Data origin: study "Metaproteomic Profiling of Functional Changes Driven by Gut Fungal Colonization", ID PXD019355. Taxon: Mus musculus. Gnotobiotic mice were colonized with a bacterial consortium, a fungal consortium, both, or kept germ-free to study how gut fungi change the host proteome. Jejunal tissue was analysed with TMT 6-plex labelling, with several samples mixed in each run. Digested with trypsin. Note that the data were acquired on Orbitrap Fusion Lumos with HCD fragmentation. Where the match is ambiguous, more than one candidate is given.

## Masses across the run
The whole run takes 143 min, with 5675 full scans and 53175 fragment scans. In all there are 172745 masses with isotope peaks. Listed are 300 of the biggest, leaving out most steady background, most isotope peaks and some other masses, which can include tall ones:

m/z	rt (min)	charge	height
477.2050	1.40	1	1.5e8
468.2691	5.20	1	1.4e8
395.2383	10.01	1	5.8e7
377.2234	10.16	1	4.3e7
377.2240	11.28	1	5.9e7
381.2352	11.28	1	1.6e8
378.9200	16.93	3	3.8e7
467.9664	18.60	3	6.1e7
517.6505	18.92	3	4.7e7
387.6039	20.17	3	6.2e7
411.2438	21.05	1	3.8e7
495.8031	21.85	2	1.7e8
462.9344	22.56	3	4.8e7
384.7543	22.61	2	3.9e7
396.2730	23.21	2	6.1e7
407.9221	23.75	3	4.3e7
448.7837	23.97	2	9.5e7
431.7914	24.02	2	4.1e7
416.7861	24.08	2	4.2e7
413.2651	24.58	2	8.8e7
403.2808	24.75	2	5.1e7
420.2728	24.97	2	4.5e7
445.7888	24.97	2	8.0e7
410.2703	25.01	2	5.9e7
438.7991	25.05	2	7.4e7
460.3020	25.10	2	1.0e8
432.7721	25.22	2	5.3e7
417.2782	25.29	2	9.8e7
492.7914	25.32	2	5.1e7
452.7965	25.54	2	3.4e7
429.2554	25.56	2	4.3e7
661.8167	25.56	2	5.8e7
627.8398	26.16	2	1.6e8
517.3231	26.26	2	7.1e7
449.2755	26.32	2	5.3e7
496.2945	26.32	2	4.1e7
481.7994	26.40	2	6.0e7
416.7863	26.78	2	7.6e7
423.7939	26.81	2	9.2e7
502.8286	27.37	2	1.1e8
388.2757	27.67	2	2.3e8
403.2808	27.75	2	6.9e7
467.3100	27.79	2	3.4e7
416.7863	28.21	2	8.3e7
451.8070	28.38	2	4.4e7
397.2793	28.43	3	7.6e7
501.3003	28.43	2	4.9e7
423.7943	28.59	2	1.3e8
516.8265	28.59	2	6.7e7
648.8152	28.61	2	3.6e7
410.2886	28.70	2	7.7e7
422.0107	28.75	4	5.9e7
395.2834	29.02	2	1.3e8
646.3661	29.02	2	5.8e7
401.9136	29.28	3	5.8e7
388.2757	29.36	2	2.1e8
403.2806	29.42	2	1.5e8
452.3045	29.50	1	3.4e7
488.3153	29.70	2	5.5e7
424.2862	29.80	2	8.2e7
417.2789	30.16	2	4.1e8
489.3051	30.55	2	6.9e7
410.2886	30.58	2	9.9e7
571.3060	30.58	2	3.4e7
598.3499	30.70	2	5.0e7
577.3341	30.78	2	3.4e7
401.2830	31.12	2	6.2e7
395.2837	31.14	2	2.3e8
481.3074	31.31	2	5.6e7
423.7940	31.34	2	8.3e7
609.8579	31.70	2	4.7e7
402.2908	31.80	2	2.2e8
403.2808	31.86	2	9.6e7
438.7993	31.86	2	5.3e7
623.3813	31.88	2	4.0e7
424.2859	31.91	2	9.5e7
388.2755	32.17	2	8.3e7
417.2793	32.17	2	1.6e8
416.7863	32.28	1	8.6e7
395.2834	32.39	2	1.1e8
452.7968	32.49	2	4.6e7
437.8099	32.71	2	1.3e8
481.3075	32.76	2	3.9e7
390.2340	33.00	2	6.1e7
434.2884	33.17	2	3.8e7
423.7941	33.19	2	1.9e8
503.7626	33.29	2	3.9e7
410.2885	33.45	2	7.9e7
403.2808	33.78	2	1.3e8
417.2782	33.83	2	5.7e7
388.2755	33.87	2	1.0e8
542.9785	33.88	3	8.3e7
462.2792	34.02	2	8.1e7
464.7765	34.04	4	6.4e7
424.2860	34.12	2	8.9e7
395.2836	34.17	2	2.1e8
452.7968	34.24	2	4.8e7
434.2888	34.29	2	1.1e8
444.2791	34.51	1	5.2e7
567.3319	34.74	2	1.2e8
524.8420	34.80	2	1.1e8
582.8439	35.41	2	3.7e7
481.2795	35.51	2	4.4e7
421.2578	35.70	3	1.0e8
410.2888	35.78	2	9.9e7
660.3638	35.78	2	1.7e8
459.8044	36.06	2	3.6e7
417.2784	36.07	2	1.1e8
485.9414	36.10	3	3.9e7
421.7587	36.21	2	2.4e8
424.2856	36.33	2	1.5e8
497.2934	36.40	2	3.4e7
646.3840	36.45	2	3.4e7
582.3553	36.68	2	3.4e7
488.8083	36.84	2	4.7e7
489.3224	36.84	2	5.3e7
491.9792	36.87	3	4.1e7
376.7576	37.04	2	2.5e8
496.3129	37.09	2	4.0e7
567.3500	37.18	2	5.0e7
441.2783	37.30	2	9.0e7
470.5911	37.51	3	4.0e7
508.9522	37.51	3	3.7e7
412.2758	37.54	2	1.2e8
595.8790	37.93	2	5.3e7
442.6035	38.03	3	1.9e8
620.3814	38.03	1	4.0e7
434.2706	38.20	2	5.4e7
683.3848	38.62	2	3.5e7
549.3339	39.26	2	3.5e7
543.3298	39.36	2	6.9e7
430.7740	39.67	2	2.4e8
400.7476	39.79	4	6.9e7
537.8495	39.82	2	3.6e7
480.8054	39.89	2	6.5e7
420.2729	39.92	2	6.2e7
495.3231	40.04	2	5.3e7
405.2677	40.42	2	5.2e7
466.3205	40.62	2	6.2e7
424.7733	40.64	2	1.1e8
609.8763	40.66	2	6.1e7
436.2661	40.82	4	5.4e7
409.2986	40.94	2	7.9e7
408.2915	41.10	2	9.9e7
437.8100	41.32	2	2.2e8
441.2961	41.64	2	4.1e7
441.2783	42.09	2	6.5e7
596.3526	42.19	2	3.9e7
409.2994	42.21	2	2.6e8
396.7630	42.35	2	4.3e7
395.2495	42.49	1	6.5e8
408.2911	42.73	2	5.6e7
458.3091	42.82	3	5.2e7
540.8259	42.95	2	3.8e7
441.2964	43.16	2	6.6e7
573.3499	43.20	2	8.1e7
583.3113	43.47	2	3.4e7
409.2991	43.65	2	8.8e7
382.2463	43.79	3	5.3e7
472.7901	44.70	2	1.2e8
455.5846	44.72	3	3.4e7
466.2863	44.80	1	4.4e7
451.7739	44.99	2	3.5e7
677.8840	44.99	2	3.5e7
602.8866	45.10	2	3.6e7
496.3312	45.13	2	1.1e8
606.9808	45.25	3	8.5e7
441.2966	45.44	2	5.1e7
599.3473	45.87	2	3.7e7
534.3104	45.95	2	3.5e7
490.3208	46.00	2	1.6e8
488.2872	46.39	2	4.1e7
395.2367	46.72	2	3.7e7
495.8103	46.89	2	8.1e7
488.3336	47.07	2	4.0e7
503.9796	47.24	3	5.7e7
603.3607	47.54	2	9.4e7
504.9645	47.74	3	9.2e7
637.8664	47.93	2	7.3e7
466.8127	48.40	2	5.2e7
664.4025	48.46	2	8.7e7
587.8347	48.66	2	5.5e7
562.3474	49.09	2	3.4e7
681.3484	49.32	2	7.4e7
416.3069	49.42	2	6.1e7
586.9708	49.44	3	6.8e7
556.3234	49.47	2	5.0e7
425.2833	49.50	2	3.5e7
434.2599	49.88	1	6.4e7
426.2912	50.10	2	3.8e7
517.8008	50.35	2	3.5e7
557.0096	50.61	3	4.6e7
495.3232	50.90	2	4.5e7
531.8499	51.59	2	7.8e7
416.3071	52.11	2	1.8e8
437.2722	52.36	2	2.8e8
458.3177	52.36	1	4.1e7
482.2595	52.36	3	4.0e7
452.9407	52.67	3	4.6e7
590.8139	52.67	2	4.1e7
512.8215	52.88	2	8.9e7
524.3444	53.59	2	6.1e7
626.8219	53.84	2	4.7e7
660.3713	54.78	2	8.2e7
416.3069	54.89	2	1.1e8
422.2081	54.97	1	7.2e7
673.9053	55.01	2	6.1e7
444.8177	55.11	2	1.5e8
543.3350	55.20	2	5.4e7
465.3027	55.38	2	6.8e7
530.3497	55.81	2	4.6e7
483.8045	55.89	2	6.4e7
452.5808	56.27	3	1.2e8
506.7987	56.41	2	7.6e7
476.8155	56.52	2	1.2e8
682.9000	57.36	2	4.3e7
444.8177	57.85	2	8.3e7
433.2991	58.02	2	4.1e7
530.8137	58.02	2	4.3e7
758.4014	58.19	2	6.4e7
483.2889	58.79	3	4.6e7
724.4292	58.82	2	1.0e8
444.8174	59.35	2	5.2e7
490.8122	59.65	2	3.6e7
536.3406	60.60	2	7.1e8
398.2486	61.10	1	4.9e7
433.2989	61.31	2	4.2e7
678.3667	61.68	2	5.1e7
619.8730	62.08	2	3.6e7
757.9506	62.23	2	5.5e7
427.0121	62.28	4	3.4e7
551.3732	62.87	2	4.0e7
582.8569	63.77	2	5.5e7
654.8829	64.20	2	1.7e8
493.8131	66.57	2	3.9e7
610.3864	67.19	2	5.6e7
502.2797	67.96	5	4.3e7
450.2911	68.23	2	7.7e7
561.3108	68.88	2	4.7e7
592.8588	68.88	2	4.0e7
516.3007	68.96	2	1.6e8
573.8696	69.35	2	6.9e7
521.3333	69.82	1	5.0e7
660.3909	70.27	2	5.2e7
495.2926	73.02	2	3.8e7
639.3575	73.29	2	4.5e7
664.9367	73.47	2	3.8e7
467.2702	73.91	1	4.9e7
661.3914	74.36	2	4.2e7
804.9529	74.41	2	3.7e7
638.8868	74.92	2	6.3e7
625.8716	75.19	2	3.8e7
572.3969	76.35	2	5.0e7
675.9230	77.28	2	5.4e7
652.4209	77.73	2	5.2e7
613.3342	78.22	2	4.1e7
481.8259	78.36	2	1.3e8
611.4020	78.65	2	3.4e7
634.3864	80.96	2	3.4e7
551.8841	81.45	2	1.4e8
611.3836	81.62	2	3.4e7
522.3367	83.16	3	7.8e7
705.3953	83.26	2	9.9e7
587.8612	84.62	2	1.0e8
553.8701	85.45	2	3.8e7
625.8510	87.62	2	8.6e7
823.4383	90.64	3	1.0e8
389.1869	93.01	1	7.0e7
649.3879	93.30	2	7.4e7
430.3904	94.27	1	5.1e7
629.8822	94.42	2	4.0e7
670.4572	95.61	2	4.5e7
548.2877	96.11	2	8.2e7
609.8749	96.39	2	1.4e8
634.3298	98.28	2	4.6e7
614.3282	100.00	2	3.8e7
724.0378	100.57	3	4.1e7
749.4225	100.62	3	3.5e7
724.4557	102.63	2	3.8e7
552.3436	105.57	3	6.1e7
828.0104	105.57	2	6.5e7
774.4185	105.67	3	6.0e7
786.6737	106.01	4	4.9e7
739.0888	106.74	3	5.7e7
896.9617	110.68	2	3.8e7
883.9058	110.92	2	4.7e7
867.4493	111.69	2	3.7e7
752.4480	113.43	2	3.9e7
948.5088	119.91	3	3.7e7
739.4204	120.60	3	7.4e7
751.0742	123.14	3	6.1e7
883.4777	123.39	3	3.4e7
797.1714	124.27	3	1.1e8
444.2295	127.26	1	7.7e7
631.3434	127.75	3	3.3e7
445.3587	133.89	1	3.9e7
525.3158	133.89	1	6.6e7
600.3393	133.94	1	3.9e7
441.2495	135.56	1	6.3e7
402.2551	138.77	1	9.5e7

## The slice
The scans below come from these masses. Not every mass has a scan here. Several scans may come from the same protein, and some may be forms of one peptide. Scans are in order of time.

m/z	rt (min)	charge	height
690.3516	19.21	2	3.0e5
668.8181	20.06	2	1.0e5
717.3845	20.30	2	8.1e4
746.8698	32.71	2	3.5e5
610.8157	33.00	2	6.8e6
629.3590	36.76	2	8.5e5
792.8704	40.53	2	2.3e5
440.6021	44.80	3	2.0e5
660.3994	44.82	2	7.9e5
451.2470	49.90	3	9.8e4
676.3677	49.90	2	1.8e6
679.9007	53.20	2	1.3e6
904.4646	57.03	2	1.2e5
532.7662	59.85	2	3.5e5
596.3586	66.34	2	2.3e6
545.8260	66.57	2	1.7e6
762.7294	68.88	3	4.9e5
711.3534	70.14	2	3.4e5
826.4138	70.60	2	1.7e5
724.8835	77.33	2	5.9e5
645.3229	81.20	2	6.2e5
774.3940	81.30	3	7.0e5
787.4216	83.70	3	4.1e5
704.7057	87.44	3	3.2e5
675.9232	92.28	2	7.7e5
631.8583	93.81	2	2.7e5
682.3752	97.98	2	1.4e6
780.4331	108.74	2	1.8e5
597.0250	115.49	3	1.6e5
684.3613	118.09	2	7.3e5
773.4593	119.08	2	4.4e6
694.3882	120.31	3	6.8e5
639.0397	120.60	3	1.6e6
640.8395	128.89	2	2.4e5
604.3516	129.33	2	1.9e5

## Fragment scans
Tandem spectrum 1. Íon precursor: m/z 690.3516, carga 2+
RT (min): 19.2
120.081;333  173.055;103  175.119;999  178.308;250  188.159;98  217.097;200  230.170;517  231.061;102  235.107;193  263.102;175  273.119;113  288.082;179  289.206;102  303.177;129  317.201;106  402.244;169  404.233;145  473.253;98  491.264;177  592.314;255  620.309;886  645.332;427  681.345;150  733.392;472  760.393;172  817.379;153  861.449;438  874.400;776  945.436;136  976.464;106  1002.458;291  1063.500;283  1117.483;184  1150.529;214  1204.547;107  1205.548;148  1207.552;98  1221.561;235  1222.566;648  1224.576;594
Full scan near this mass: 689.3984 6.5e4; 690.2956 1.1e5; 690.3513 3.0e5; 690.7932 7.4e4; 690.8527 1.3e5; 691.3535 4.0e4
Match: (+229.16)-SSSELQTQDR
ID confidence: very high
Protein: Butyrophilin-like protein 1 (Btnl1, Q7TST0)
Explained peaks: 175.12 (y1); 230.17 (whole tag); 273.12 (y2-17); 289.21 (a1); 317.20 (b1); 404.23 (b2); 473.25 (b3-18); 491.26 (b3); 592.31 (a4); 620.31 (b4); 681.35 (p-18^2+); 733.39 (b5); 760.39 (y6); 861.45 (b6); 976.46 (y8); 1063.50 (y9)

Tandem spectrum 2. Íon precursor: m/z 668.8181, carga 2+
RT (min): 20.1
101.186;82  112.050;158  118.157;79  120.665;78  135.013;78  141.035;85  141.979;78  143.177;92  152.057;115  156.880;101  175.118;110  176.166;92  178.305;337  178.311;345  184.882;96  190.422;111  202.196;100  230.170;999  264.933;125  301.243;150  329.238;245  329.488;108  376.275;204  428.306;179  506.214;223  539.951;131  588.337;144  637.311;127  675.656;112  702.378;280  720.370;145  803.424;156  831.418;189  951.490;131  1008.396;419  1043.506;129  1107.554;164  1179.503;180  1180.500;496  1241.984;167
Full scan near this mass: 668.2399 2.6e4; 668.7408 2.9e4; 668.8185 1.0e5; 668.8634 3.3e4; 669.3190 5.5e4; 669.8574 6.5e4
Match: (+229.16)-VVC(+57.02)NEC(+57.02)GNR
ID confidence: very high
Protein: Transcription elongation factor A protein 1 (Tcea1, P10711) (or a close relative)
Explained peaks: 175.12 (y1); 230.17 (whole tag); 301.24 (a1); 329.24 (b1); 428.31 (b2); 506.21 (y4); 588.34 (b3); 702.38 (b4); 803.42 (a5); 831.42 (b5); 1008.40 (y8)

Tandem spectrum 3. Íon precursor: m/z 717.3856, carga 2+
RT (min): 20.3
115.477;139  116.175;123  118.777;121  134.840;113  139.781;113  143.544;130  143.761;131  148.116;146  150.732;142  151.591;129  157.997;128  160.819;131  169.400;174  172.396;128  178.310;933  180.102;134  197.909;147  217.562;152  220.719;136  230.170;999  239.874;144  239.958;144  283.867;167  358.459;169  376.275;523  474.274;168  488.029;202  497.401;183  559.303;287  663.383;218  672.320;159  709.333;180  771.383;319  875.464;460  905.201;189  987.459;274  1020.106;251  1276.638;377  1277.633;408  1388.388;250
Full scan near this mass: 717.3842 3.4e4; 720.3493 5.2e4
Match: (+229.16)-SQNPDESAK(+229.16)
ID confidence: high
Protein: Sterile alpha motif domain-containing protein 9-like (Samd9l, Q69Z37)
Explained peaks: 230.17 (whole tag); 376.28 (y1); 559.30 (b3); 663.38 (y4); 771.38 (b5); 875.46 (y6); 987.46 (b7)

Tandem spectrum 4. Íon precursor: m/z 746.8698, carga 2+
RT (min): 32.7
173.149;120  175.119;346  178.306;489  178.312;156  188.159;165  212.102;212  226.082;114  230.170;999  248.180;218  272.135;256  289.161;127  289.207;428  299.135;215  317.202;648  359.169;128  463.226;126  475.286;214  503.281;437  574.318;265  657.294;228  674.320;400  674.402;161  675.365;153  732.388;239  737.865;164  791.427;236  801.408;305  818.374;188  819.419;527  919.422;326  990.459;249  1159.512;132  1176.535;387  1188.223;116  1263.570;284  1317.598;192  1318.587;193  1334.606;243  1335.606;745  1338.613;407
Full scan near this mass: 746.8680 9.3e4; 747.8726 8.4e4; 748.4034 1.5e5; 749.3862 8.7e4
Match: (+229.16)-SWATGSPNSSNR
ID confidence: very high
Protein: Lithostathine-1 (Reg1, P43137)
Explained peaks: 175.12 (y1); 212.10 (int(PN)); 230.17 (whole tag); 272.14 (y2-17); 289.16 (y2); 289.21 (a1); 299.14 (int(SPN)); 317.20 (b1); 359.17 (y3-17); 463.23 (y4); 475.29 (a2); 503.28 (b2); 574.32 (b3); 657.29 (y6-17); 674.32 (y6); 675.37 (b4); 732.39 (b5); 737.87 (p-18^2+); 791.43 (a6); 801.41 (b6-18); 818.37 (y8); 819.42 (b6); 919.42 (y9); 990.46 (y10); 1159.51 (y11-17); 1176.54 (y11)

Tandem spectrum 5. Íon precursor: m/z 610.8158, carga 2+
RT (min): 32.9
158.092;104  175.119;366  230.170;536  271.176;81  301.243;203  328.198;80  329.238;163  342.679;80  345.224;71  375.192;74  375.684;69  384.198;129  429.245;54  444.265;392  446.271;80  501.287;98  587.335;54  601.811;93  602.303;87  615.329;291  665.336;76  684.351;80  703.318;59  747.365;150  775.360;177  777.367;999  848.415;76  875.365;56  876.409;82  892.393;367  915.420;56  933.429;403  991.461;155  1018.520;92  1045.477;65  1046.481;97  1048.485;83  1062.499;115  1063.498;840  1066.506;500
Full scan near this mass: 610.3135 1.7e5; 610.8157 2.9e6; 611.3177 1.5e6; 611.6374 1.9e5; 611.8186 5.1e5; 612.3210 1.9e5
Match: (+229.16)-VDGNC(+57.02)TGLR
ID confidence: very high
Protein: Pancreatic alpha-amylase 2a5 (Amy2a5, P00688)
Explained peaks: 158.09 (y1-17); 175.12 (y1); 230.17 (whole tag); 271.18 (y2-17); 301.24 (a1); 328.20 (y3-17); 329.24 (b1); 345.22 (y3); 429.25 (y4-17); 444.27 (b2); 446.27 (y4); 501.29 (b3); 587.34 (a4); 601.81 (p-18^2+); 602.30 (p-17^2+); 615.33 (b4); 703.32 (y6-17); 747.37 (a5); 775.36 (b5); 777.37 (y7); 848.42 (a6); 875.37 (y8-17); 876.41 (b6); 892.39 (y8); 915.42 (b7-18); 933.43 (b7)

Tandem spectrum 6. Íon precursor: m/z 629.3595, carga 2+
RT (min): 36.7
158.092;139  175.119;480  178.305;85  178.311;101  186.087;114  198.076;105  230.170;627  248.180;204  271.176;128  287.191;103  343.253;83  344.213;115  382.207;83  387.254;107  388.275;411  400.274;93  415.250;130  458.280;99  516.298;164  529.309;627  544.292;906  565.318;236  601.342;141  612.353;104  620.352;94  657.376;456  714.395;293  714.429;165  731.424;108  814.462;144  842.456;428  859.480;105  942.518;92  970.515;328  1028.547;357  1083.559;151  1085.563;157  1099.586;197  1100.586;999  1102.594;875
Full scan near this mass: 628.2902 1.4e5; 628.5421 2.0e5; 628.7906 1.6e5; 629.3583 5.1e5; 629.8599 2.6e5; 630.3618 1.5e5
Match: (+229.16)-GGAEIGQQIR
ID confidence: very high
Protein: ATP-dependent RNA helicase DDX3X (Ddx3x, Q62167)
Explained peaks: 158.09 (y1-17); 175.12 (y1); 230.17 (whole tag); 271.18 (y2-17); 287.19 (b1); 344.21 (b2); 387.25 (a3); 415.25 (b3); 516.30 (a4); 544.29 (b4); 601.34 (y5); 620.35 (p-18^2+); 657.38 (b5); 714.40 (b6); 714.43 (y6); 814.46 (a7); 842.46 (b7); 942.52 (a8); 970.52 (b8)

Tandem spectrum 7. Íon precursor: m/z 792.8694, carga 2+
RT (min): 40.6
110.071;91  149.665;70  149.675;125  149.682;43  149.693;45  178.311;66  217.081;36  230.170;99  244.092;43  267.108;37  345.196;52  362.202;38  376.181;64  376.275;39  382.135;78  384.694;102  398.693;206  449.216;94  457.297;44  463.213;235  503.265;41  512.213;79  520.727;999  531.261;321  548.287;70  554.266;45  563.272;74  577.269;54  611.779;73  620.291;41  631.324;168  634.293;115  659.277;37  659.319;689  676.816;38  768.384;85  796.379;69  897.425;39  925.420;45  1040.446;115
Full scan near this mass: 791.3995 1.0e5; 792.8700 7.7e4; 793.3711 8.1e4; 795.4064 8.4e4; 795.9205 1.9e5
Match: (+229.16)-DGEQHEDLNEVA
ID confidence: very high
Protein: Apoptosis-inducing factor 1, mitochondrial (Aifm1, Q9Z0X1)
Explained peaks: 110.07 (imm(H)); 230.17 (whole tag); 244.09 (int(NE)); 267.11 (int(HE)); 345.20 (b1); 382.14 (int(HED)); 463.21 (b6^2+); 503.27 (a3); 512.21 (b7-17^2+); 520.73 (b7^2+); 531.26 (b3); 577.27 (b8^2+); 631.32 (a4); 634.29 (b9^2+); 659.32 (b4); 768.38 (a5); 796.38 (b5); 897.43 (a6); 925.42 (b6); 1040.45 (b7)

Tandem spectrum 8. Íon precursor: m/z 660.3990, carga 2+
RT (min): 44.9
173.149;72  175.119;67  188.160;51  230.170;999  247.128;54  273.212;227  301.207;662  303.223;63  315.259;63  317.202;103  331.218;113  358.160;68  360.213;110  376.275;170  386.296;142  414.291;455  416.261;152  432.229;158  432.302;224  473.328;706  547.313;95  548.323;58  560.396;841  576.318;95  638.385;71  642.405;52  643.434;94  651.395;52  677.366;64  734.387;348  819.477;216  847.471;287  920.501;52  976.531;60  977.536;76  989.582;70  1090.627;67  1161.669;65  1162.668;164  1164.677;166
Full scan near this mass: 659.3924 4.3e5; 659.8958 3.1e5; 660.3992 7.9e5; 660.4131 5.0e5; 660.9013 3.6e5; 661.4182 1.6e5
Match: (+229.16)-TSGTTGLPK(+229.16)
ID confidence: very high
Protein: Long-chain fatty acid transport protein 4 (Slc27a4, Q91VE0) (or a close relative)
Explained peaks: 230.17 (whole tag); 303.22 (a1); 331.22 (b1); 376.28 (y1); 473.33 (y2); 548.32 (a4); 576.32 (b4); 643.43 (y4); 651.40 (p-18^2+); 677.37 (b5); 734.39 (b6); 819.48 (a7); 847.47 (b7); 989.58 (y8)

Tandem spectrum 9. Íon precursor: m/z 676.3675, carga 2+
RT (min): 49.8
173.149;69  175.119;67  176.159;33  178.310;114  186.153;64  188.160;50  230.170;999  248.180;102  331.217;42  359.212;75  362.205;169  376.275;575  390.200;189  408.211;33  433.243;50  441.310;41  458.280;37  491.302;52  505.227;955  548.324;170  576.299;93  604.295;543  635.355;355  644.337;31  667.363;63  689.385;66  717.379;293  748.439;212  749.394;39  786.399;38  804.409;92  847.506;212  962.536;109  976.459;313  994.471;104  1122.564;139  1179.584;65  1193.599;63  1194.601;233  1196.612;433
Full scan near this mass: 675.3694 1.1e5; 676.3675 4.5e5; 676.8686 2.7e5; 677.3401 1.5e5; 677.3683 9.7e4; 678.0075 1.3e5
Match: (+229.16)-C(+57.02)DVISGDK(+229.16)
ID confidence: very high
Protein: Pancreatic alpha-amylase 2a5 (Amy2a5, P00688) (or a close relative)
Explained peaks: 230.17 (whole tag); 362.21 (a1); 376.28 (y1); 390.20 (b1); 491.30 (y2); 505.23 (b2); 548.32 (y3); 576.30 (a3); 604.30 (b3); 635.36 (y4); 667.36 (p-18^2+); 689.39 (a4); 717.38 (b4); 748.44 (y5); 786.40 (b5-18); 804.41 (b5); 847.51 (y6); 962.54 (y7); 976.46 (b7)

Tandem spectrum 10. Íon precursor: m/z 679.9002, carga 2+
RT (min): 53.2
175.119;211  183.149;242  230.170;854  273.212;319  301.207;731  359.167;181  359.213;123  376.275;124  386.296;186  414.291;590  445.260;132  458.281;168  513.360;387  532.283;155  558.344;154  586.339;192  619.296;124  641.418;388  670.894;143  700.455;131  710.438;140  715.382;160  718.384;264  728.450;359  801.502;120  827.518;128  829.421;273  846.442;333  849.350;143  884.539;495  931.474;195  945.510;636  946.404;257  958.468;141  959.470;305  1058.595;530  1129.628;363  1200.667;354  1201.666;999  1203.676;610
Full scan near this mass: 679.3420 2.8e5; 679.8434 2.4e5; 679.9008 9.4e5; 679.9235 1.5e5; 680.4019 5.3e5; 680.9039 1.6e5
Match: (+229.16)-AIVQSVGVSGGR
ID confidence: very high
Protein: Apoptosis-inducing factor 1, mitochondrial (Aifm1, Q9Z0X1)
Explained peaks: 175.12 (y1); 230.17 (whole tag); 273.21 (a1); 301.21 (b1); 359.17 (y4-17); 386.30 (a2); 414.29 (b2); 513.36 (b3); 532.28 (y6); 641.42 (b4); 670.89 (p-18^2+); 700.46 (a5); 710.44 (b5-18); 718.38 (y8); 728.45 (b5); 827.52 (b6); 829.42 (y9-17); 846.44 (y9); 884.54 (b7); 945.51 (y10); 1058.60 (y11)

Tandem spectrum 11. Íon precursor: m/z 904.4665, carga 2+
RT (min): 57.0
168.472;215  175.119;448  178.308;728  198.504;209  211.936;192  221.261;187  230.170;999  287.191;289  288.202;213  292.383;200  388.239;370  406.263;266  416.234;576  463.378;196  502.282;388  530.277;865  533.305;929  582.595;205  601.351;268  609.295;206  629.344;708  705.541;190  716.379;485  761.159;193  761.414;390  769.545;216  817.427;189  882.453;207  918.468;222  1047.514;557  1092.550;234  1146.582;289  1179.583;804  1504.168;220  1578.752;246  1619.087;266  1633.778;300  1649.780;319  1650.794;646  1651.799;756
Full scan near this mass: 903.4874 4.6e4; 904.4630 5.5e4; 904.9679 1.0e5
Match: (+229.16)-GENVSTTEVEGTLSR
ID confidence: very high
Protein: Long-chain fatty acid transport protein 4 (Slc27a4, Q91VE0)
Explained peaks: 175.12 (y1); 230.17 (whole tag); 287.19 (b1); 388.24 (a2); 416.23 (b2); 502.28 (a3); 530.28 (b3); 533.31 (y5); 601.35 (a4); 629.34 (b4); 716.38 (b5); 761.41 (y7); 817.43 (b6); 918.47 (b7); 1047.51 (b8); 1092.55 (y10); 1146.58 (b9); 1179.58 (y11)

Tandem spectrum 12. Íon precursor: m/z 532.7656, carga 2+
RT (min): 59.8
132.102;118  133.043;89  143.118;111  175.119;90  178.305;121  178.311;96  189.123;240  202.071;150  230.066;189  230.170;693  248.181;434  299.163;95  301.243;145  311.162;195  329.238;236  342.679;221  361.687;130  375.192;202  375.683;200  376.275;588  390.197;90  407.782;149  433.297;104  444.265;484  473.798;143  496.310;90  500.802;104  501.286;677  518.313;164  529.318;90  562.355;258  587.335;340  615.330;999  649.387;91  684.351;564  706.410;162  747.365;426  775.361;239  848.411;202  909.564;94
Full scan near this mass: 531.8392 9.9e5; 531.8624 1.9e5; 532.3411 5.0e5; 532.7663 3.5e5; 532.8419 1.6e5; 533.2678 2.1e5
Match: (+229.16)-VDGNC(+57.02)TGL
ID confidence: low
Alternative assignments: (+229.16)-VDGNC(+57.02)TGI (low)
Protein: Pancreatic alpha-amylase 2a5 (Amy2a5, P00688) (or a close relative)
Explained peaks under the best match: 132.10 (y1); 133.04 (imm(C(cam))); 189.12 (y2); 230.17 (whole tag); 301.24 (a1); 329.24 (b1); 444.27 (b2); 501.29 (b3); 587.34 (a4); 615.33 (b4); 747.37 (a5); 775.36 (b5)

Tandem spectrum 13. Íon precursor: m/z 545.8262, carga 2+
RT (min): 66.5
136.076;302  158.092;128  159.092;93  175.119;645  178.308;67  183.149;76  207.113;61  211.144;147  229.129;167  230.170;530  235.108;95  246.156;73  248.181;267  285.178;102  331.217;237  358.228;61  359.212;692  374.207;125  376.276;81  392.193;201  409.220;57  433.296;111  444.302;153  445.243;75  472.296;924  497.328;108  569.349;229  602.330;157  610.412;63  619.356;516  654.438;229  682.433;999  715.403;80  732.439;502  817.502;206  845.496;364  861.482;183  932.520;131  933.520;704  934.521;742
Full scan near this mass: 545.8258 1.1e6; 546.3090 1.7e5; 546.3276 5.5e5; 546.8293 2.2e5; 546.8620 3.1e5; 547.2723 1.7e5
Match: (+229.16)-ELPLYAR
ID confidence: very high
Protein: Long-chain fatty acid transport protein 4 (Slc27a4, Q91VE0)
Explained peaks: 136.08 (imm(Y)); 158.09 (y1-17); 175.12 (y1); 183.15 (int(LP-28)); 207.11 (int(YA-28)); 211.14 (int(LP)); 229.13 (y2-17); 230.17 (whole tag); 235.11 (int(YA)); 246.16 (y2); 331.22 (a1); 359.21 (b1); 374.21 (int(PLY)); 392.19 (y3-17); 409.22 (y3); 444.30 (a2); 445.24 (int(PLYA)); 472.30 (b2); 569.35 (b3); 602.33 (y5-17); 619.36 (y5); 654.44 (a4); 682.43 (b4); 732.44 (y6); 817.50 (a5); 845.50 (b5)

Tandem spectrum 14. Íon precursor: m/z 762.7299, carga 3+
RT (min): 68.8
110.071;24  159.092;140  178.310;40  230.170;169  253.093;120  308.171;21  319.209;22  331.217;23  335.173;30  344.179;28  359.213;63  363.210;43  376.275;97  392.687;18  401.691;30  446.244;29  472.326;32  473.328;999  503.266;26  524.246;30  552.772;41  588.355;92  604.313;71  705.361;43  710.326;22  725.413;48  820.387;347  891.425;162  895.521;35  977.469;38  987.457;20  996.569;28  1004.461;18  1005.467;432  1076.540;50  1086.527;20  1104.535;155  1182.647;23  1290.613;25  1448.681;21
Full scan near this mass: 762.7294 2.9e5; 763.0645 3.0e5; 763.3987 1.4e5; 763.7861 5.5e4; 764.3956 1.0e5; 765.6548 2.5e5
Match: (+229.16)-ESGTTDANVWTGLHDPK(+229.16)
ID confidence: very high
Protein: Lithostathine-1 (Reg1, P43137)
Explained peaks: 110.07 (imm(H)); 159.09 (imm(W)); 230.17 (whole tag); 253.09 (int(HD)); 308.17 (int(GLH)); 331.22 (a1); 359.21 (b1); 363.21 (y4^2+); 376.28 (y1); 446.24 (b2); 473.33 (y2); 503.27 (b3); 588.36 (y3); 604.31 (b4); 705.36 (b5); 725.41 (y4); 820.39 (b6); 891.43 (b7); 895.52 (y6); 977.47 (a8); 987.46 (b8-18); 996.57 (y7); 1005.47 (b8); 1076.54 (a9); 1086.53 (b9-18); 1104.54 (b9); 1182.65 (y8); 1290.61 (b10); 1448.68 (b12)

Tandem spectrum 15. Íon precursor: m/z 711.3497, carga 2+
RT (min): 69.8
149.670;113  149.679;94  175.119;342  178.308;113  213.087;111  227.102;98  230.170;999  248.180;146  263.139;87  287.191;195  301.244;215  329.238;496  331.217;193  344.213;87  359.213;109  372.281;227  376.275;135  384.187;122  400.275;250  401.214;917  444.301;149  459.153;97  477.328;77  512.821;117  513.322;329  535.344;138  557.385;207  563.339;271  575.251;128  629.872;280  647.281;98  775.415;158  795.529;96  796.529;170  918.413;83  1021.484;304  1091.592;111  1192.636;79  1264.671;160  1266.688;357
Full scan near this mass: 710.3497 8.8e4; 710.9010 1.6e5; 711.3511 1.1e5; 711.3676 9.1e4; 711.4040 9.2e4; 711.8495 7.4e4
Match: (+229.16)-GLYPDMDPER
ID confidence: very high
Protein: Uroporphyrinogen decarboxylase (Urod, P70697)
Explained peaks: 175.12 (y1); 230.17 (whole tag); 287.19 (b1); 372.28 (a2); 384.19 (y3-17); 400.28 (b2); 401.21 (y3); 459.15 (int(PDMD)); 535.34 (a3); 563.34 (b3); 647.28 (y5); 775.42 (b5); 1021.48 (b7)

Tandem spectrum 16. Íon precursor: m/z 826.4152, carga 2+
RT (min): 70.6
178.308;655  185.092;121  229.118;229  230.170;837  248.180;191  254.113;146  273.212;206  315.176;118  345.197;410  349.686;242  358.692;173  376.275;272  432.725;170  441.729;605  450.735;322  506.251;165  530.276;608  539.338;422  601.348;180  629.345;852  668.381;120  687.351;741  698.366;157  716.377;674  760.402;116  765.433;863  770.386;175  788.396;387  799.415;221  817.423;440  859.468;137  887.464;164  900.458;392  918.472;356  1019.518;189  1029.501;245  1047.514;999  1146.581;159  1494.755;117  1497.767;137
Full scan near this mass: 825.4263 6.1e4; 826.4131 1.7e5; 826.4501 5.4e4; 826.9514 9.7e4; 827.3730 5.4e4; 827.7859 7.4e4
Compared with scan 11, this peptide measures about 156.10 Da lighter. Shared peaks include scan 11's b3, b4, b5, b6, b7, b8 and b9.
Match: (+229.16)-GENVSTTEVEGTLS
ID confidence: very high
Protein: Long-chain fatty acid transport protein 4 (Slc27a4, Q91VE0)
Explained peaks: 230.17 (whole tag); 530.28 (b3); 601.35 (a4); 629.35 (b4); 698.37 (b5-18); 716.38 (b5); 799.42 (b6-18); 817.42 (b6); 900.46 (b7-18); 918.47 (b7); 1019.52 (a8); 1029.50 (b8-18); 1047.51 (b8); 1146.58 (b9)

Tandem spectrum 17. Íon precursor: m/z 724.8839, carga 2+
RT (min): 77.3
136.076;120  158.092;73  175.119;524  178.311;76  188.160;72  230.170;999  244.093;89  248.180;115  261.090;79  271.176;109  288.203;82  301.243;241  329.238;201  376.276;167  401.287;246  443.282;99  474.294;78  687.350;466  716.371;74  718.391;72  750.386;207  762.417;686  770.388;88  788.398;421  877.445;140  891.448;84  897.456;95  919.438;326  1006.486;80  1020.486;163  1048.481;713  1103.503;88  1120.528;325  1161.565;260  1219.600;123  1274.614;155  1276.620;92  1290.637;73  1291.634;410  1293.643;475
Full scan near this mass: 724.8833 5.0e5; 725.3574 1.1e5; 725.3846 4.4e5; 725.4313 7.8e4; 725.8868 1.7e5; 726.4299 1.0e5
Match: (+229.16)-VNEDTMELIR
ID confidence: very high
Protein: Long-chain fatty acid transport protein 4 (Slc27a4, Q91VE0)
Explained peaks: 158.09 (y1-17); 175.12 (y1); 230.17 (whole tag); 244.09 (int(NE)); 261.09 (int(ME)); 271.18 (y2-17); 288.20 (y2); 301.24 (a1); 329.24 (b1); 401.29 (y3); 443.28 (b2); 687.35 (b4); 716.37 (p-17^2+); 762.42 (y6); 770.39 (b5-18); 788.40 (b5); 877.45 (y7); 891.45 (a6); 919.44 (b6); 1006.49 (y8); 1020.49 (a7); 1048.48 (b7); 1103.50 (y9-17); 1120.53 (y9); 1161.57 (b8)

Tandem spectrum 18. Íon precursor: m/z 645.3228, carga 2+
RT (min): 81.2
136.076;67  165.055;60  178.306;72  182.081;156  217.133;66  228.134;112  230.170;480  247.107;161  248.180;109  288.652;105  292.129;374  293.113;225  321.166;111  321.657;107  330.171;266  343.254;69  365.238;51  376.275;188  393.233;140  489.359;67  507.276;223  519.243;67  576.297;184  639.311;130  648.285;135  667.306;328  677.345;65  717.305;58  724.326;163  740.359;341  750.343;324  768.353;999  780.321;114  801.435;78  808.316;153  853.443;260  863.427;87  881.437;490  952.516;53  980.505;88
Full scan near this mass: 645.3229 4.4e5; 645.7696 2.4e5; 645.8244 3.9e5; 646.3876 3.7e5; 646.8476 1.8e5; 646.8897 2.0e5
Match: (+229.16)-YNC(+57.02)TIVQY
ID confidence: very high
Protein: Long-chain fatty acid transport protein 4 (Slc27a4, Q91VE0)
Explained peaks: 136.08 (imm(Y)); 182.08 (y1); 228.13 (int(VQ)); 230.17 (whole tag); 292.13 (y2-18); 293.11 (y2-17); 365.24 (a1); 393.23 (b1); 507.28 (b2); 639.31 (a3); 667.31 (b3); 740.36 (a4); 750.34 (b4-18); 768.35 (b4); 853.44 (a5); 863.43 (b5-18); 881.44 (b5); 952.52 (a6); 980.51 (b6)

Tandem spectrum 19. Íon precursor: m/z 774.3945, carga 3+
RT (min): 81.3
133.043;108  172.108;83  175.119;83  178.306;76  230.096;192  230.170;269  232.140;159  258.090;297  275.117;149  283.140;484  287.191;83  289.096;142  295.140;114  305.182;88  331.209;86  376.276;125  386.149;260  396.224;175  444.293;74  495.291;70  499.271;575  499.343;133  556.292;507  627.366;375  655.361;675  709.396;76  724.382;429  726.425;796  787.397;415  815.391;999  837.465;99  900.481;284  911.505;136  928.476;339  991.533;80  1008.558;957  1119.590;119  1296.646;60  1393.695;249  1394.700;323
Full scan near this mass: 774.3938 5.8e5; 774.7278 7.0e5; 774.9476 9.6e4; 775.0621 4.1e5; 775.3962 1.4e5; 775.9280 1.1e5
Match: (+229.16)-GPDGVC(+57.02)IPC(+57.02)QPGQPGQLVGR
ID confidence: very high
Protein: Long-chain fatty acid transport protein 4 (Slc27a4, Q91VE0)
Explained peaks: 133.04 (imm(C(cam))); 175.12 (y1); 230.10 (int(PC(+57.02)-28)); 230.17 (whole tag); 232.14 (y2); 258.09 (int(PC(+57.02))); 283.14 (int(QPG)); 287.19 (b1); 289.10 (int(C(+57.02)Q)); 331.21 (y3); 386.15 (int(PC(+57.02)Q)); 396.22 (int(PGQL)); 444.29 (y4); 495.29 (int(PGQLV)); 499.27 (b3); 556.29 (b4); 627.37 (a5); 655.36 (b5); 709.40 (y7-17); 726.43 (y7); 787.40 (a6); 815.39 (b6); 837.47 (y8-17); 900.48 (a7); 911.51 (y9); 928.48 (b7); 991.53 (y10-17); 1008.56 (y10); 1119.59 (y11-17); 1296.65 (y12); 1393.70 (y13); 1394.70 (y13 M+1)

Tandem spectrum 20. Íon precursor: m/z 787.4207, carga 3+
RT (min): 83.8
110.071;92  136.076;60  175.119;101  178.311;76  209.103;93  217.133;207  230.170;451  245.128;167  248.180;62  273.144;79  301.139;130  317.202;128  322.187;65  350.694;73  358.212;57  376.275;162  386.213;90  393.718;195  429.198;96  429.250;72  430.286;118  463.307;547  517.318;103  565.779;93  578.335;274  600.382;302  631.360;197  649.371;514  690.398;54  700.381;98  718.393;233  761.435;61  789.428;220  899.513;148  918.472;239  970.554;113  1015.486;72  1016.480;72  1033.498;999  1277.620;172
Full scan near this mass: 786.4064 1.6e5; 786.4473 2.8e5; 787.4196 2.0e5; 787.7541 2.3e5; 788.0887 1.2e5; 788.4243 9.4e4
Match: (+229.16)-SISNSAEDPFIAIHADSK(+229.16)
ID confidence: very high
Protein: Pancreatic alpha-amylase 2a5 (Amy2a5, P00688)
Explained peaks: 110.07 (imm(H)); 209.10 (int(HA)); 217.13 (int(PF-28)); 230.17 (whole tag); 245.13 (int(PF)); 317.20 (b1); 322.19 (int(AIH)); 358.21 (int(PFI)); 376.28 (y1); 393.72 (y5^2+); 429.25 (int(PFIA)); 430.29 (b2); 463.31 (y2); 517.32 (b3); 578.34 (y3); 631.36 (b4); 649.37 (y4); 690.40 (a5); 700.38 (b5-18); 718.39 (b5); 761.44 (a6); 789.43 (b6); 899.51 (y6); 918.47 (b7); 970.55 (y7); 1015.49 (b8-18); 1016.48 (b8-17); 1033.50 (b8); 1277.62 (b10)

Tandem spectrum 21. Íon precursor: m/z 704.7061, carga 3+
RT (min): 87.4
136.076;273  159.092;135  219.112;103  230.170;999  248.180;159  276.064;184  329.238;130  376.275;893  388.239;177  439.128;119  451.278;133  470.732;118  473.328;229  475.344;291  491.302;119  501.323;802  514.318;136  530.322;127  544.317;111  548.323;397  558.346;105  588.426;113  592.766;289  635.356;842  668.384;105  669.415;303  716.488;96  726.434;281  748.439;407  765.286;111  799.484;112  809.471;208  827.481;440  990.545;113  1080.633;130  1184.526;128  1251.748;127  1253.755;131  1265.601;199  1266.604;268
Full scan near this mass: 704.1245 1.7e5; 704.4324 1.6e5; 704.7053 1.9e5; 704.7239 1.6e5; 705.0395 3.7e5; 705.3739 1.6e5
Against scan 9, this peptide measures about 760.38 Da heavier. The peaks in common include that scan's y1, y2, y3, y4 and y5. Shifted by that mass: scan 9's b2 to 1265.60 (b10 here).
Match: (+229.16)-TGLPAGTYC(+57.02)DVISGDK(+229.16)
ID confidence: very high
Protein: Pancreatic alpha-amylase 2a5 (Amy2a5, P00688) (or a close relative)
Explained peaks: 136.08 (imm(Y)); 230.17 (whole tag); 276.06 (int(C(+57.02)D)); 376.28 (y1); 388.24 (b2); 439.13 (int(YC(+57.02)D)); 473.33 (a3); 491.30 (y2); 501.32 (b3); 548.32 (y3); 635.36 (y4); 669.42 (b5); 726.43 (b6); 748.44 (y5); 799.48 (a7); 809.47 (b7-18); 827.48 (b7); 990.55 (b8); 1265.60 (b10); 1266.60 (b10 M+1)

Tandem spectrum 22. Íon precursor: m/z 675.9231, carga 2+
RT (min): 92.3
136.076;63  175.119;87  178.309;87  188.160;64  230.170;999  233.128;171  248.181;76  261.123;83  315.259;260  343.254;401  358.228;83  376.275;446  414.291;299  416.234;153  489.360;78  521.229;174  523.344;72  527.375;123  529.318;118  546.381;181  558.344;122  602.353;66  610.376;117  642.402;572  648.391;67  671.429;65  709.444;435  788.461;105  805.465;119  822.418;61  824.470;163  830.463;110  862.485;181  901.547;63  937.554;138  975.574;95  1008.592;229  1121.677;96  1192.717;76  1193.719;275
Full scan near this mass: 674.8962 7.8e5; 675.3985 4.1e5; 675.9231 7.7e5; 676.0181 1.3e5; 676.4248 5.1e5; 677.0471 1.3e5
Match: (+229.16)-LALDYGIK(+229.16)
ID confidence: moderate
Alternative assignments: (+229.16)-LAIDYGIK(+229.16) (very low)
Protein: Ras-related protein Rab-8A (Rab8a, P55258) (or a close relative)
Explained peaks under the best match: 136.08 (imm(Y)); 230.17 (whole tag); 315.26 (a1); 343.25 (b1); 376.28 (y1); 414.29 (b2); 489.36 (y2); 527.38 (b3); 546.38 (y3); 642.40 (b4); 709.44 (y4); 805.47 (b5); 824.47 (y5); 862.49 (b6); 937.55 (y6); 975.57 (b7); 1008.59 (y7)

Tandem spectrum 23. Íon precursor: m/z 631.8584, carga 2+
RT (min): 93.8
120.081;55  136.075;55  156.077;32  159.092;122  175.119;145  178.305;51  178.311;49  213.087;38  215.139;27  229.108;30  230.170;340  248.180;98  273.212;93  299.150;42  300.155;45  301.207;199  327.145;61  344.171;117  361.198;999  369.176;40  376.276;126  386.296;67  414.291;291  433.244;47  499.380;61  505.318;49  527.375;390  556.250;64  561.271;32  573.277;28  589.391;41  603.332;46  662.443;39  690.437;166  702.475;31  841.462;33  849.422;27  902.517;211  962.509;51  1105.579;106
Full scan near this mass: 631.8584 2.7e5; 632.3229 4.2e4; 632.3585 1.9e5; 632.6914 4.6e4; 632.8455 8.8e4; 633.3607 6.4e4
Match: (+229.16)-ALLYPDWR
ID confidence: very high
Protein: Butyrophilin-like protein 1 (Btnl1, Q7TST0)
Explained peaks: 136.08 (imm(Y)); 159.09 (imm(W)); 175.12 (y1); 213.09 (int(PD)); 230.17 (whole tag); 273.21 (a1); 301.21 (b1); 344.17 (y2-17); 361.20 (y2); 386.30 (a2); 414.29 (b2); 499.38 (a3); 527.38 (b3); 556.25 (y4-17); 573.28 (y4); 662.44 (a4); 690.44 (b4); 849.42 (y6); 902.52 (b6); 962.51 (y7)

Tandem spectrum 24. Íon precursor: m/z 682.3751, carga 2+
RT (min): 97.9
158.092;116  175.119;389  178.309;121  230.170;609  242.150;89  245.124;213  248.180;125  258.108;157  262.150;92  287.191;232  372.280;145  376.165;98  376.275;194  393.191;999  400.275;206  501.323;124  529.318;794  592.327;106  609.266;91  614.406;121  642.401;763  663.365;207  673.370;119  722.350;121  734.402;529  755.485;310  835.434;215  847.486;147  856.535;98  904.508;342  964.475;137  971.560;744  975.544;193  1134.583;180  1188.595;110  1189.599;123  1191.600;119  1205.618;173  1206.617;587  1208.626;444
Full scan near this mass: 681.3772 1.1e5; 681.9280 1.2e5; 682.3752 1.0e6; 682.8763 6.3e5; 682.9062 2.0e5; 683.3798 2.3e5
Match: (+229.16)-GLEILTDMSR
ID confidence: very high
Protein: T-complex protein 1 subunit delta (Cct4, P80315)
Explained peaks: 158.09 (y1-17); 175.12 (y1); 230.17 (whole tag); 245.12 (y2-17); 262.15 (y2); 287.19 (b1); 372.28 (a2); 376.17 (y3-17); 393.19 (y3); 400.28 (b2); 501.32 (a3); 529.32 (b3); 609.27 (y5); 614.41 (a4); 642.40 (b4); 673.37 (p-18^2+); 722.35 (y6); 755.49 (b5); 835.43 (y7); 856.54 (b6); 964.48 (y8); 971.56 (b7)

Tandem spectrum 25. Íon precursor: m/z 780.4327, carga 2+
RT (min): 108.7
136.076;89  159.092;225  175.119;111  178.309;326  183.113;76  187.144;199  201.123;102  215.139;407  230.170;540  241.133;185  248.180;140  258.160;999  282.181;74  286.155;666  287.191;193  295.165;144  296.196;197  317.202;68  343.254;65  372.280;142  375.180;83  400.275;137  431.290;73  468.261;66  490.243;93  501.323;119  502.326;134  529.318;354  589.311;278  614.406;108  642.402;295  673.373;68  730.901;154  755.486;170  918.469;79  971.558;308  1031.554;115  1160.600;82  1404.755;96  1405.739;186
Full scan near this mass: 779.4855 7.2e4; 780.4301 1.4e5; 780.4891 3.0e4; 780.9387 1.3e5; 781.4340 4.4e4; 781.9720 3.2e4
Relative to scan 24, this peptide measures about 196.12 Da heavier. Recurring here: that scan's b1, b2, b3, b4, b5 and b7. Moved by the same mass: scan 24's y3 to 589.31 (y5 here), y6 to 918.47 (y8 here), y7 to 1031.55 (y9 here), y8 to 1160.60 (y10 here).
Match: (+229.16)-GLEILTDMSRPV
ID confidence: very high
Protein: T-complex protein 1 subunit delta (Cct4, P80315)
Explained peaks: 215.14 (y2); 230.17 (whole tag); 287.19 (b1); 372.28 (a2); 375.18 (int(MSR)); 400.28 (b2); 501.32 (a3); 529.32 (b3); 589.31 (y5); 614.41 (a4); 642.40 (b4); 673.37 (b10^2+); 755.49 (b5); 918.47 (y8); 971.56 (b7); 1031.55 (y9); 1160.60 (y10)

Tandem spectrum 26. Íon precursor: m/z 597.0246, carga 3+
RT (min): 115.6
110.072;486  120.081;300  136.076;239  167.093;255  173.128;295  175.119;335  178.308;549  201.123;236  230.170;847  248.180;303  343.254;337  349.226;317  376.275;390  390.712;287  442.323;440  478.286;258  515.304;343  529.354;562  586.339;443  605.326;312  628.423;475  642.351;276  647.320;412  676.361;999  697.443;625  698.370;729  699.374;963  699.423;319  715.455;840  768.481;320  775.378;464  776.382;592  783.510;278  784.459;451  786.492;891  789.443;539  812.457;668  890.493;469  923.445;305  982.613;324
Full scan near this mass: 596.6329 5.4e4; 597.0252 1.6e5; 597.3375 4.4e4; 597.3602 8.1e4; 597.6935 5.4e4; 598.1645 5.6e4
Match: (+229.16)-LVSVSALTLATETVR
ID confidence: very high
Protein: T-complex protein 1 subunit delta (Cct4, P80315)
Explained peaks: 173.13 (int(TV-28)); 175.12 (y1); 201.12 (int(TV)); 230.17 (whole tag); 343.25 (b1); 442.32 (b2); 529.35 (b3); 605.33 (y5); 628.42 (b4); 676.36 (y6); 697.44 (b5-18); 715.46 (b5); 768.48 (b6-18); 786.49 (b6); 789.44 (y7); 890.49 (y8); 982.61 (b8-18)

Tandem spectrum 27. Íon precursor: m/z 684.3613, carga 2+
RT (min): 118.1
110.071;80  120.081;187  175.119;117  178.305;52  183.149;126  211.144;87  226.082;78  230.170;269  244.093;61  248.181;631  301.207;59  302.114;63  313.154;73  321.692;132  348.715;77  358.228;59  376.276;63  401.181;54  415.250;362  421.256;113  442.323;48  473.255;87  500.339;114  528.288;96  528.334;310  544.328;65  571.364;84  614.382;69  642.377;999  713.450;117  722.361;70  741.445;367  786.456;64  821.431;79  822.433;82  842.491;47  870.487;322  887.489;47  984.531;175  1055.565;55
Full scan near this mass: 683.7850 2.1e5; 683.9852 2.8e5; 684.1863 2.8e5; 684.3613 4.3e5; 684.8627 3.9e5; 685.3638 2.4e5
Match: (+229.16)-ANINVENAFF
ID confidence: very high
Protein: Ras-related protein Rab-8A (Rab8a, P55258)
Explained peaks: 120.08 (imm(F)); 226.08 (int(EN-18)); 230.17 (whole tag); 244.09 (int(EN)); 301.21 (b1); 313.15 (y2); 415.25 (b2); 500.34 (a3); 528.33 (b3); 614.38 (a4); 642.38 (b4); 713.45 (a5); 741.45 (b5); 842.49 (a6); 870.49 (b6); 984.53 (b7); 1055.57 (b8)

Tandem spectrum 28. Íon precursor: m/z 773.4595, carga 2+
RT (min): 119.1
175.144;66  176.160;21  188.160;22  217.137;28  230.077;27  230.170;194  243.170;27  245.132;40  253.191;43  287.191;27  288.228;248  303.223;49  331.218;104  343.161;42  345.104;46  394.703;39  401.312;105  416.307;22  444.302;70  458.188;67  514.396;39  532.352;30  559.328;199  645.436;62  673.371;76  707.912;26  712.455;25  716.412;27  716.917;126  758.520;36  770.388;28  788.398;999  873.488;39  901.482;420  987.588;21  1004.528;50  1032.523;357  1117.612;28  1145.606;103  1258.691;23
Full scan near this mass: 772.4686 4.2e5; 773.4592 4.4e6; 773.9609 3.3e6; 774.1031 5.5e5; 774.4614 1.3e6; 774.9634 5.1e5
Match: no confident match

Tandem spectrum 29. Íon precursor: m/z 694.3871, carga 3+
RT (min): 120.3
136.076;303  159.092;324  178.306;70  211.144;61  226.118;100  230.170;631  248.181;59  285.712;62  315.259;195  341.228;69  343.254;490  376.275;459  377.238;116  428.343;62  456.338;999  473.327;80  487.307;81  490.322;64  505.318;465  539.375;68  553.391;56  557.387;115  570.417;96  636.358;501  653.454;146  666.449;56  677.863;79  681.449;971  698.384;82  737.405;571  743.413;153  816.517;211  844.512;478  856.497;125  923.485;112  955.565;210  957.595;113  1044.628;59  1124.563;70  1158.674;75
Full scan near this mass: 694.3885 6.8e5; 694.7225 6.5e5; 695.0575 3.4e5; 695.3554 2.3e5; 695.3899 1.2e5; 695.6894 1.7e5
Match: (+229.16)-ILPQYLSNWTMEK(+229.16)
ID confidence: very high
Protein: Apoptosis-inducing factor 1, mitochondrial (Aifm1, Q9Z0X1)
Explained peaks: 136.08 (imm(Y)); 159.09 (imm(W)); 211.14 (int(LP)); 226.12 (int(PQ)); 230.17 (whole tag); 315.26 (a1); 343.25 (b1); 376.28 (y1); 428.34 (a2); 456.34 (b2); 487.31 (y2-18); 505.32 (y2); 553.39 (b3); 636.36 (y3); 653.45 (a4); 681.45 (b4); 737.41 (y4); 816.52 (a5); 844.51 (b5); 923.49 (y5); 957.60 (b6); 1044.63 (b7); 1124.56 (y7); 1158.67 (b8)

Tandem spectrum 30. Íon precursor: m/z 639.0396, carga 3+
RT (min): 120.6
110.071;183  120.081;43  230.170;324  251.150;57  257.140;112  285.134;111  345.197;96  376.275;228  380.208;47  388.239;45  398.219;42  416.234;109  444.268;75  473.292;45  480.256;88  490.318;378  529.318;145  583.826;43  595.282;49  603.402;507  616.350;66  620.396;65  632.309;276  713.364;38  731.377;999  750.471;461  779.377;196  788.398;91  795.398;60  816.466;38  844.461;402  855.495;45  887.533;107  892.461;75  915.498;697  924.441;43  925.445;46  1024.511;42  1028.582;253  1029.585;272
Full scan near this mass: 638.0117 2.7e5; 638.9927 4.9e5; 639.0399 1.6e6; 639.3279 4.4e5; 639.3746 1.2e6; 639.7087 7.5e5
Match: (+229.16)-DALSDLALHFLNK(+229.16)
ID confidence: very high
Protein: T-complex protein 1 subunit delta (Cct4, P80315)
Explained peaks: 110.07 (imm(H)); 120.08 (imm(F)); 230.17 (whole tag); 251.15 (int(LH)); 257.14 (int(HF-28)); 285.13 (int(HF)); 345.20 (b1); 376.28 (y1); 388.24 (a2); 398.22 (int(LHF)); 416.23 (b2); 444.27 (y5^2+); 473.29 (y2-17); 490.32 (y2); 529.32 (b3); 603.40 (y3); 616.35 (b4); 713.36 (b5-18); 731.38 (b5); 750.47 (y4); 816.47 (a6); 844.46 (b6); 887.53 (y5); 915.50 (b7); 1028.58 (b8); 1029.59 (b8 M+1)

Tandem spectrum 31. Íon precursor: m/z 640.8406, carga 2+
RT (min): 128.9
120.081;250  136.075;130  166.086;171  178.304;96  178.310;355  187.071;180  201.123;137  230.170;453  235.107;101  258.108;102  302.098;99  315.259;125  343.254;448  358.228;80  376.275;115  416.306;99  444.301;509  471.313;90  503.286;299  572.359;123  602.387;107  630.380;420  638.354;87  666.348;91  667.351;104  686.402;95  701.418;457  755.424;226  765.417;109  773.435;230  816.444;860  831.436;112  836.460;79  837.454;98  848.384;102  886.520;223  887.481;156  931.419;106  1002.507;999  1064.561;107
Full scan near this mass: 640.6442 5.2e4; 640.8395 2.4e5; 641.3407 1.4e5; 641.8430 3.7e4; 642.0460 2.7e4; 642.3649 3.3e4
Match: (+229.16)-LTWADADLF
ID confidence: very high
Protein: Lithostathine-1 (Reg1, P43137)
Explained peaks: 120.08 (imm(F)); 166.09 (y1); 187.07 (int(AD)); 230.17 (whole tag); 258.11 (int(ADA)); 302.10 (int(DAD)); 315.26 (a1); 343.25 (b1); 416.31 (a2); 444.30 (b2); 602.39 (a3); 630.38 (b3); 701.42 (b4); 816.44 (b5); 887.48 (b6); 1002.51 (b7)

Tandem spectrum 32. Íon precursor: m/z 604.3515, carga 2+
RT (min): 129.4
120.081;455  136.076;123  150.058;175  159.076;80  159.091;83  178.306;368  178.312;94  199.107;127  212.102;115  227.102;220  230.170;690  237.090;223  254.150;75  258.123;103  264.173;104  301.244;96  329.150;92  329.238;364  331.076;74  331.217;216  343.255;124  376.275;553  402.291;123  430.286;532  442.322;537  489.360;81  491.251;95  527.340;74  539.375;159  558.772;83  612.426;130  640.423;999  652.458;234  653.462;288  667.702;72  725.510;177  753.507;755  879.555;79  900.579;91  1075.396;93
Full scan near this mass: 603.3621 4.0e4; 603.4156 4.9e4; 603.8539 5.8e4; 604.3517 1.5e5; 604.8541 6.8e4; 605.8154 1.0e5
Match: (+229.16)-TVPLLFASM
ID confidence: very high
Protein: Long-chain fatty acid transport protein 4 (Slc27a4, Q91VE0)
Explained peaks: 120.08 (imm(F)); 150.06 (y1); 230.17 (whole tag); 237.09 (y2); 331.22 (b1); 402.29 (a2); 430.29 (b2); 527.34 (b3); 612.43 (a4); 640.42 (b4); 725.51 (a5); 753.51 (b5); 900.58 (b6)

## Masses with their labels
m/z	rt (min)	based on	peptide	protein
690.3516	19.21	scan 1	(+229.16)-SSSELQTQDR	Btnl1
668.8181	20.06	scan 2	(+229.16)-VVC(+57.02)NEC(+57.02)GNR	Tcea1 (or a close relative)
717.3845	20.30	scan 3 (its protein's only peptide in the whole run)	(+229.16)-SQNPDESAK(+229.16)	Samd9l (rests on one peptide)
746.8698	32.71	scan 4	(+229.16)-SWATGSPNSSNR	Reg1
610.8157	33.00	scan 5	(+229.16)-VDGNC(+57.02)TGLR	Amy2a5
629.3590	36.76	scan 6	(+229.16)-GGAEIGQQIR	Ddx3x
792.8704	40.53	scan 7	(+229.16)-DGEQHEDLNEVA	Aifm1
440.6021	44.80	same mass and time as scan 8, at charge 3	(+229.16)-TSGTTGLPK(+229.16)	Slc27a4 (or a close relative)
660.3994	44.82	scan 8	(+229.16)-TSGTTGLPK(+229.16)	Slc27a4 (or a close relative)
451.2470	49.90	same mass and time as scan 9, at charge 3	(+229.16)-C(+57.02)DVISGDK(+229.16)	Amy2a5 (or a close relative)
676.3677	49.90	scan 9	(+229.16)-C(+57.02)DVISGDK(+229.16)	Amy2a5 (or a close relative)
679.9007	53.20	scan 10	(+229.16)-AIVQSVGVSGGR	Aifm1
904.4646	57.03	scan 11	(+229.16)-GENVSTTEVEGTLSR	Slc27a4
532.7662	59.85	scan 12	(+229.16)-VDGNC(+57.02)TGL (I or L uncertain)	Amy2a5 (or a close relative)
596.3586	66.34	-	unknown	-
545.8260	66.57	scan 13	(+229.16)-ELPLYAR	Slc27a4
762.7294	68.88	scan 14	(+229.16)-ESGTTDANVWTGLHDPK(+229.16)	Reg1
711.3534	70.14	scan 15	(+229.16)-GLYPDMDPER	Urod
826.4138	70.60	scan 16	(+229.16)-GENVSTTEVEGTLS	Slc27a4
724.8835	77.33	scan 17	(+229.16)-VNEDTMELIR	Slc27a4
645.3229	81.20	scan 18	(+229.16)-YNC(+57.02)TIVQY	Slc27a4
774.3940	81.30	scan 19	(+229.16)-GPDGVC(+57.02)IPC(+57.02)QPGQPGQLVGR	Slc27a4
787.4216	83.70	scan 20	(+229.16)-SISNSAEDPFIAIHADSK(+229.16)	Amy2a5
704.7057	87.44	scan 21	(+229.16)-TGLPAGTYC(+57.02)DVISGDK(+229.16)	Amy2a5 (or a close relative)
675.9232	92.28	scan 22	(+229.16)-LALDYGIK(+229.16) (I or L uncertain)	Rab8a (or a close relative)
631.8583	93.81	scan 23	(+229.16)-ALLYPDWR	Btnl1
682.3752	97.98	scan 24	(+229.16)-GLEILTDMSR	Cct4
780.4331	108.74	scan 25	(+229.16)-GLEILTDMSRPV	Cct4
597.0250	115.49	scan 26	(+229.16)-LVSVSALTLATETVR	Cct4
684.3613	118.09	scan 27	(+229.16)-ANINVENAFF	Rab8a
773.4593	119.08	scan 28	unknown	-
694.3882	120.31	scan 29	(+229.16)-ILPQYLSNWTMEK(+229.16)	Aifm1
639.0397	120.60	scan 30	(+229.16)-DALSDLALHFLNK(+229.16)	Cct4
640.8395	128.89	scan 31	(+229.16)-LTWADADLF	Reg1
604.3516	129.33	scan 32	(+229.16)-TVPLLFASM	Slc27a4

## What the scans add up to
- Scans 1 and 23: 2 peptides of Butyrophilin-like protein 1 (Btnl1, Q7TST0). These scans cover residues 190-199 and 327-334 of its 509 residues.
- Scans 4, 14 and 31: 3 peptides of Lithostathine-1 (Reg1, P43137). These scans cover residues 54-62, 89-105 and 122-133 of its 165 residues.
- Scans 5, 9, 12, 20 and 21: 5 peptides of Pancreatic alpha-amylase 2a5 (Amy2a5, P00688). These scans cover residues 454-478 and 490-507 of its 508 residues. 3 of the peptides could also come from a close relative.
- Scans 7, 10 and 29: 3 peptides of Apoptosis-inducing factor 1, mitochondrial (Aifm1, Q9Z0X1). These scans cover residues 342-354, 366-377 and 593-604 of its 612 residues.
- Scans 8, 11, 13, 16, 17, 18, 19 and 32: 8 peptides of Long-chain fatty acid transport protein 4 (Slc27a4, Q91VE0). These scans cover residues 75-83, 246-254, 326-333, 421-450, 513-527 and 572-578 of its 643 residues. 1 of the peptides could also come from a close relative.
- Scans 22 and 27: 2 peptides of Ras-related protein Rab-8A (Rab8a, P55258). These scans cover residues 139-146 and 154-163 of its 207 residues. 1 of the peptides could also come from a close relative.
- Scans 24, 25, 26 and 30: 4 peptides of T-complex protein 1 subunit delta (Cct4, P80315). These scans cover residues 144-155, 307-319 and 513-527 of its 539 residues.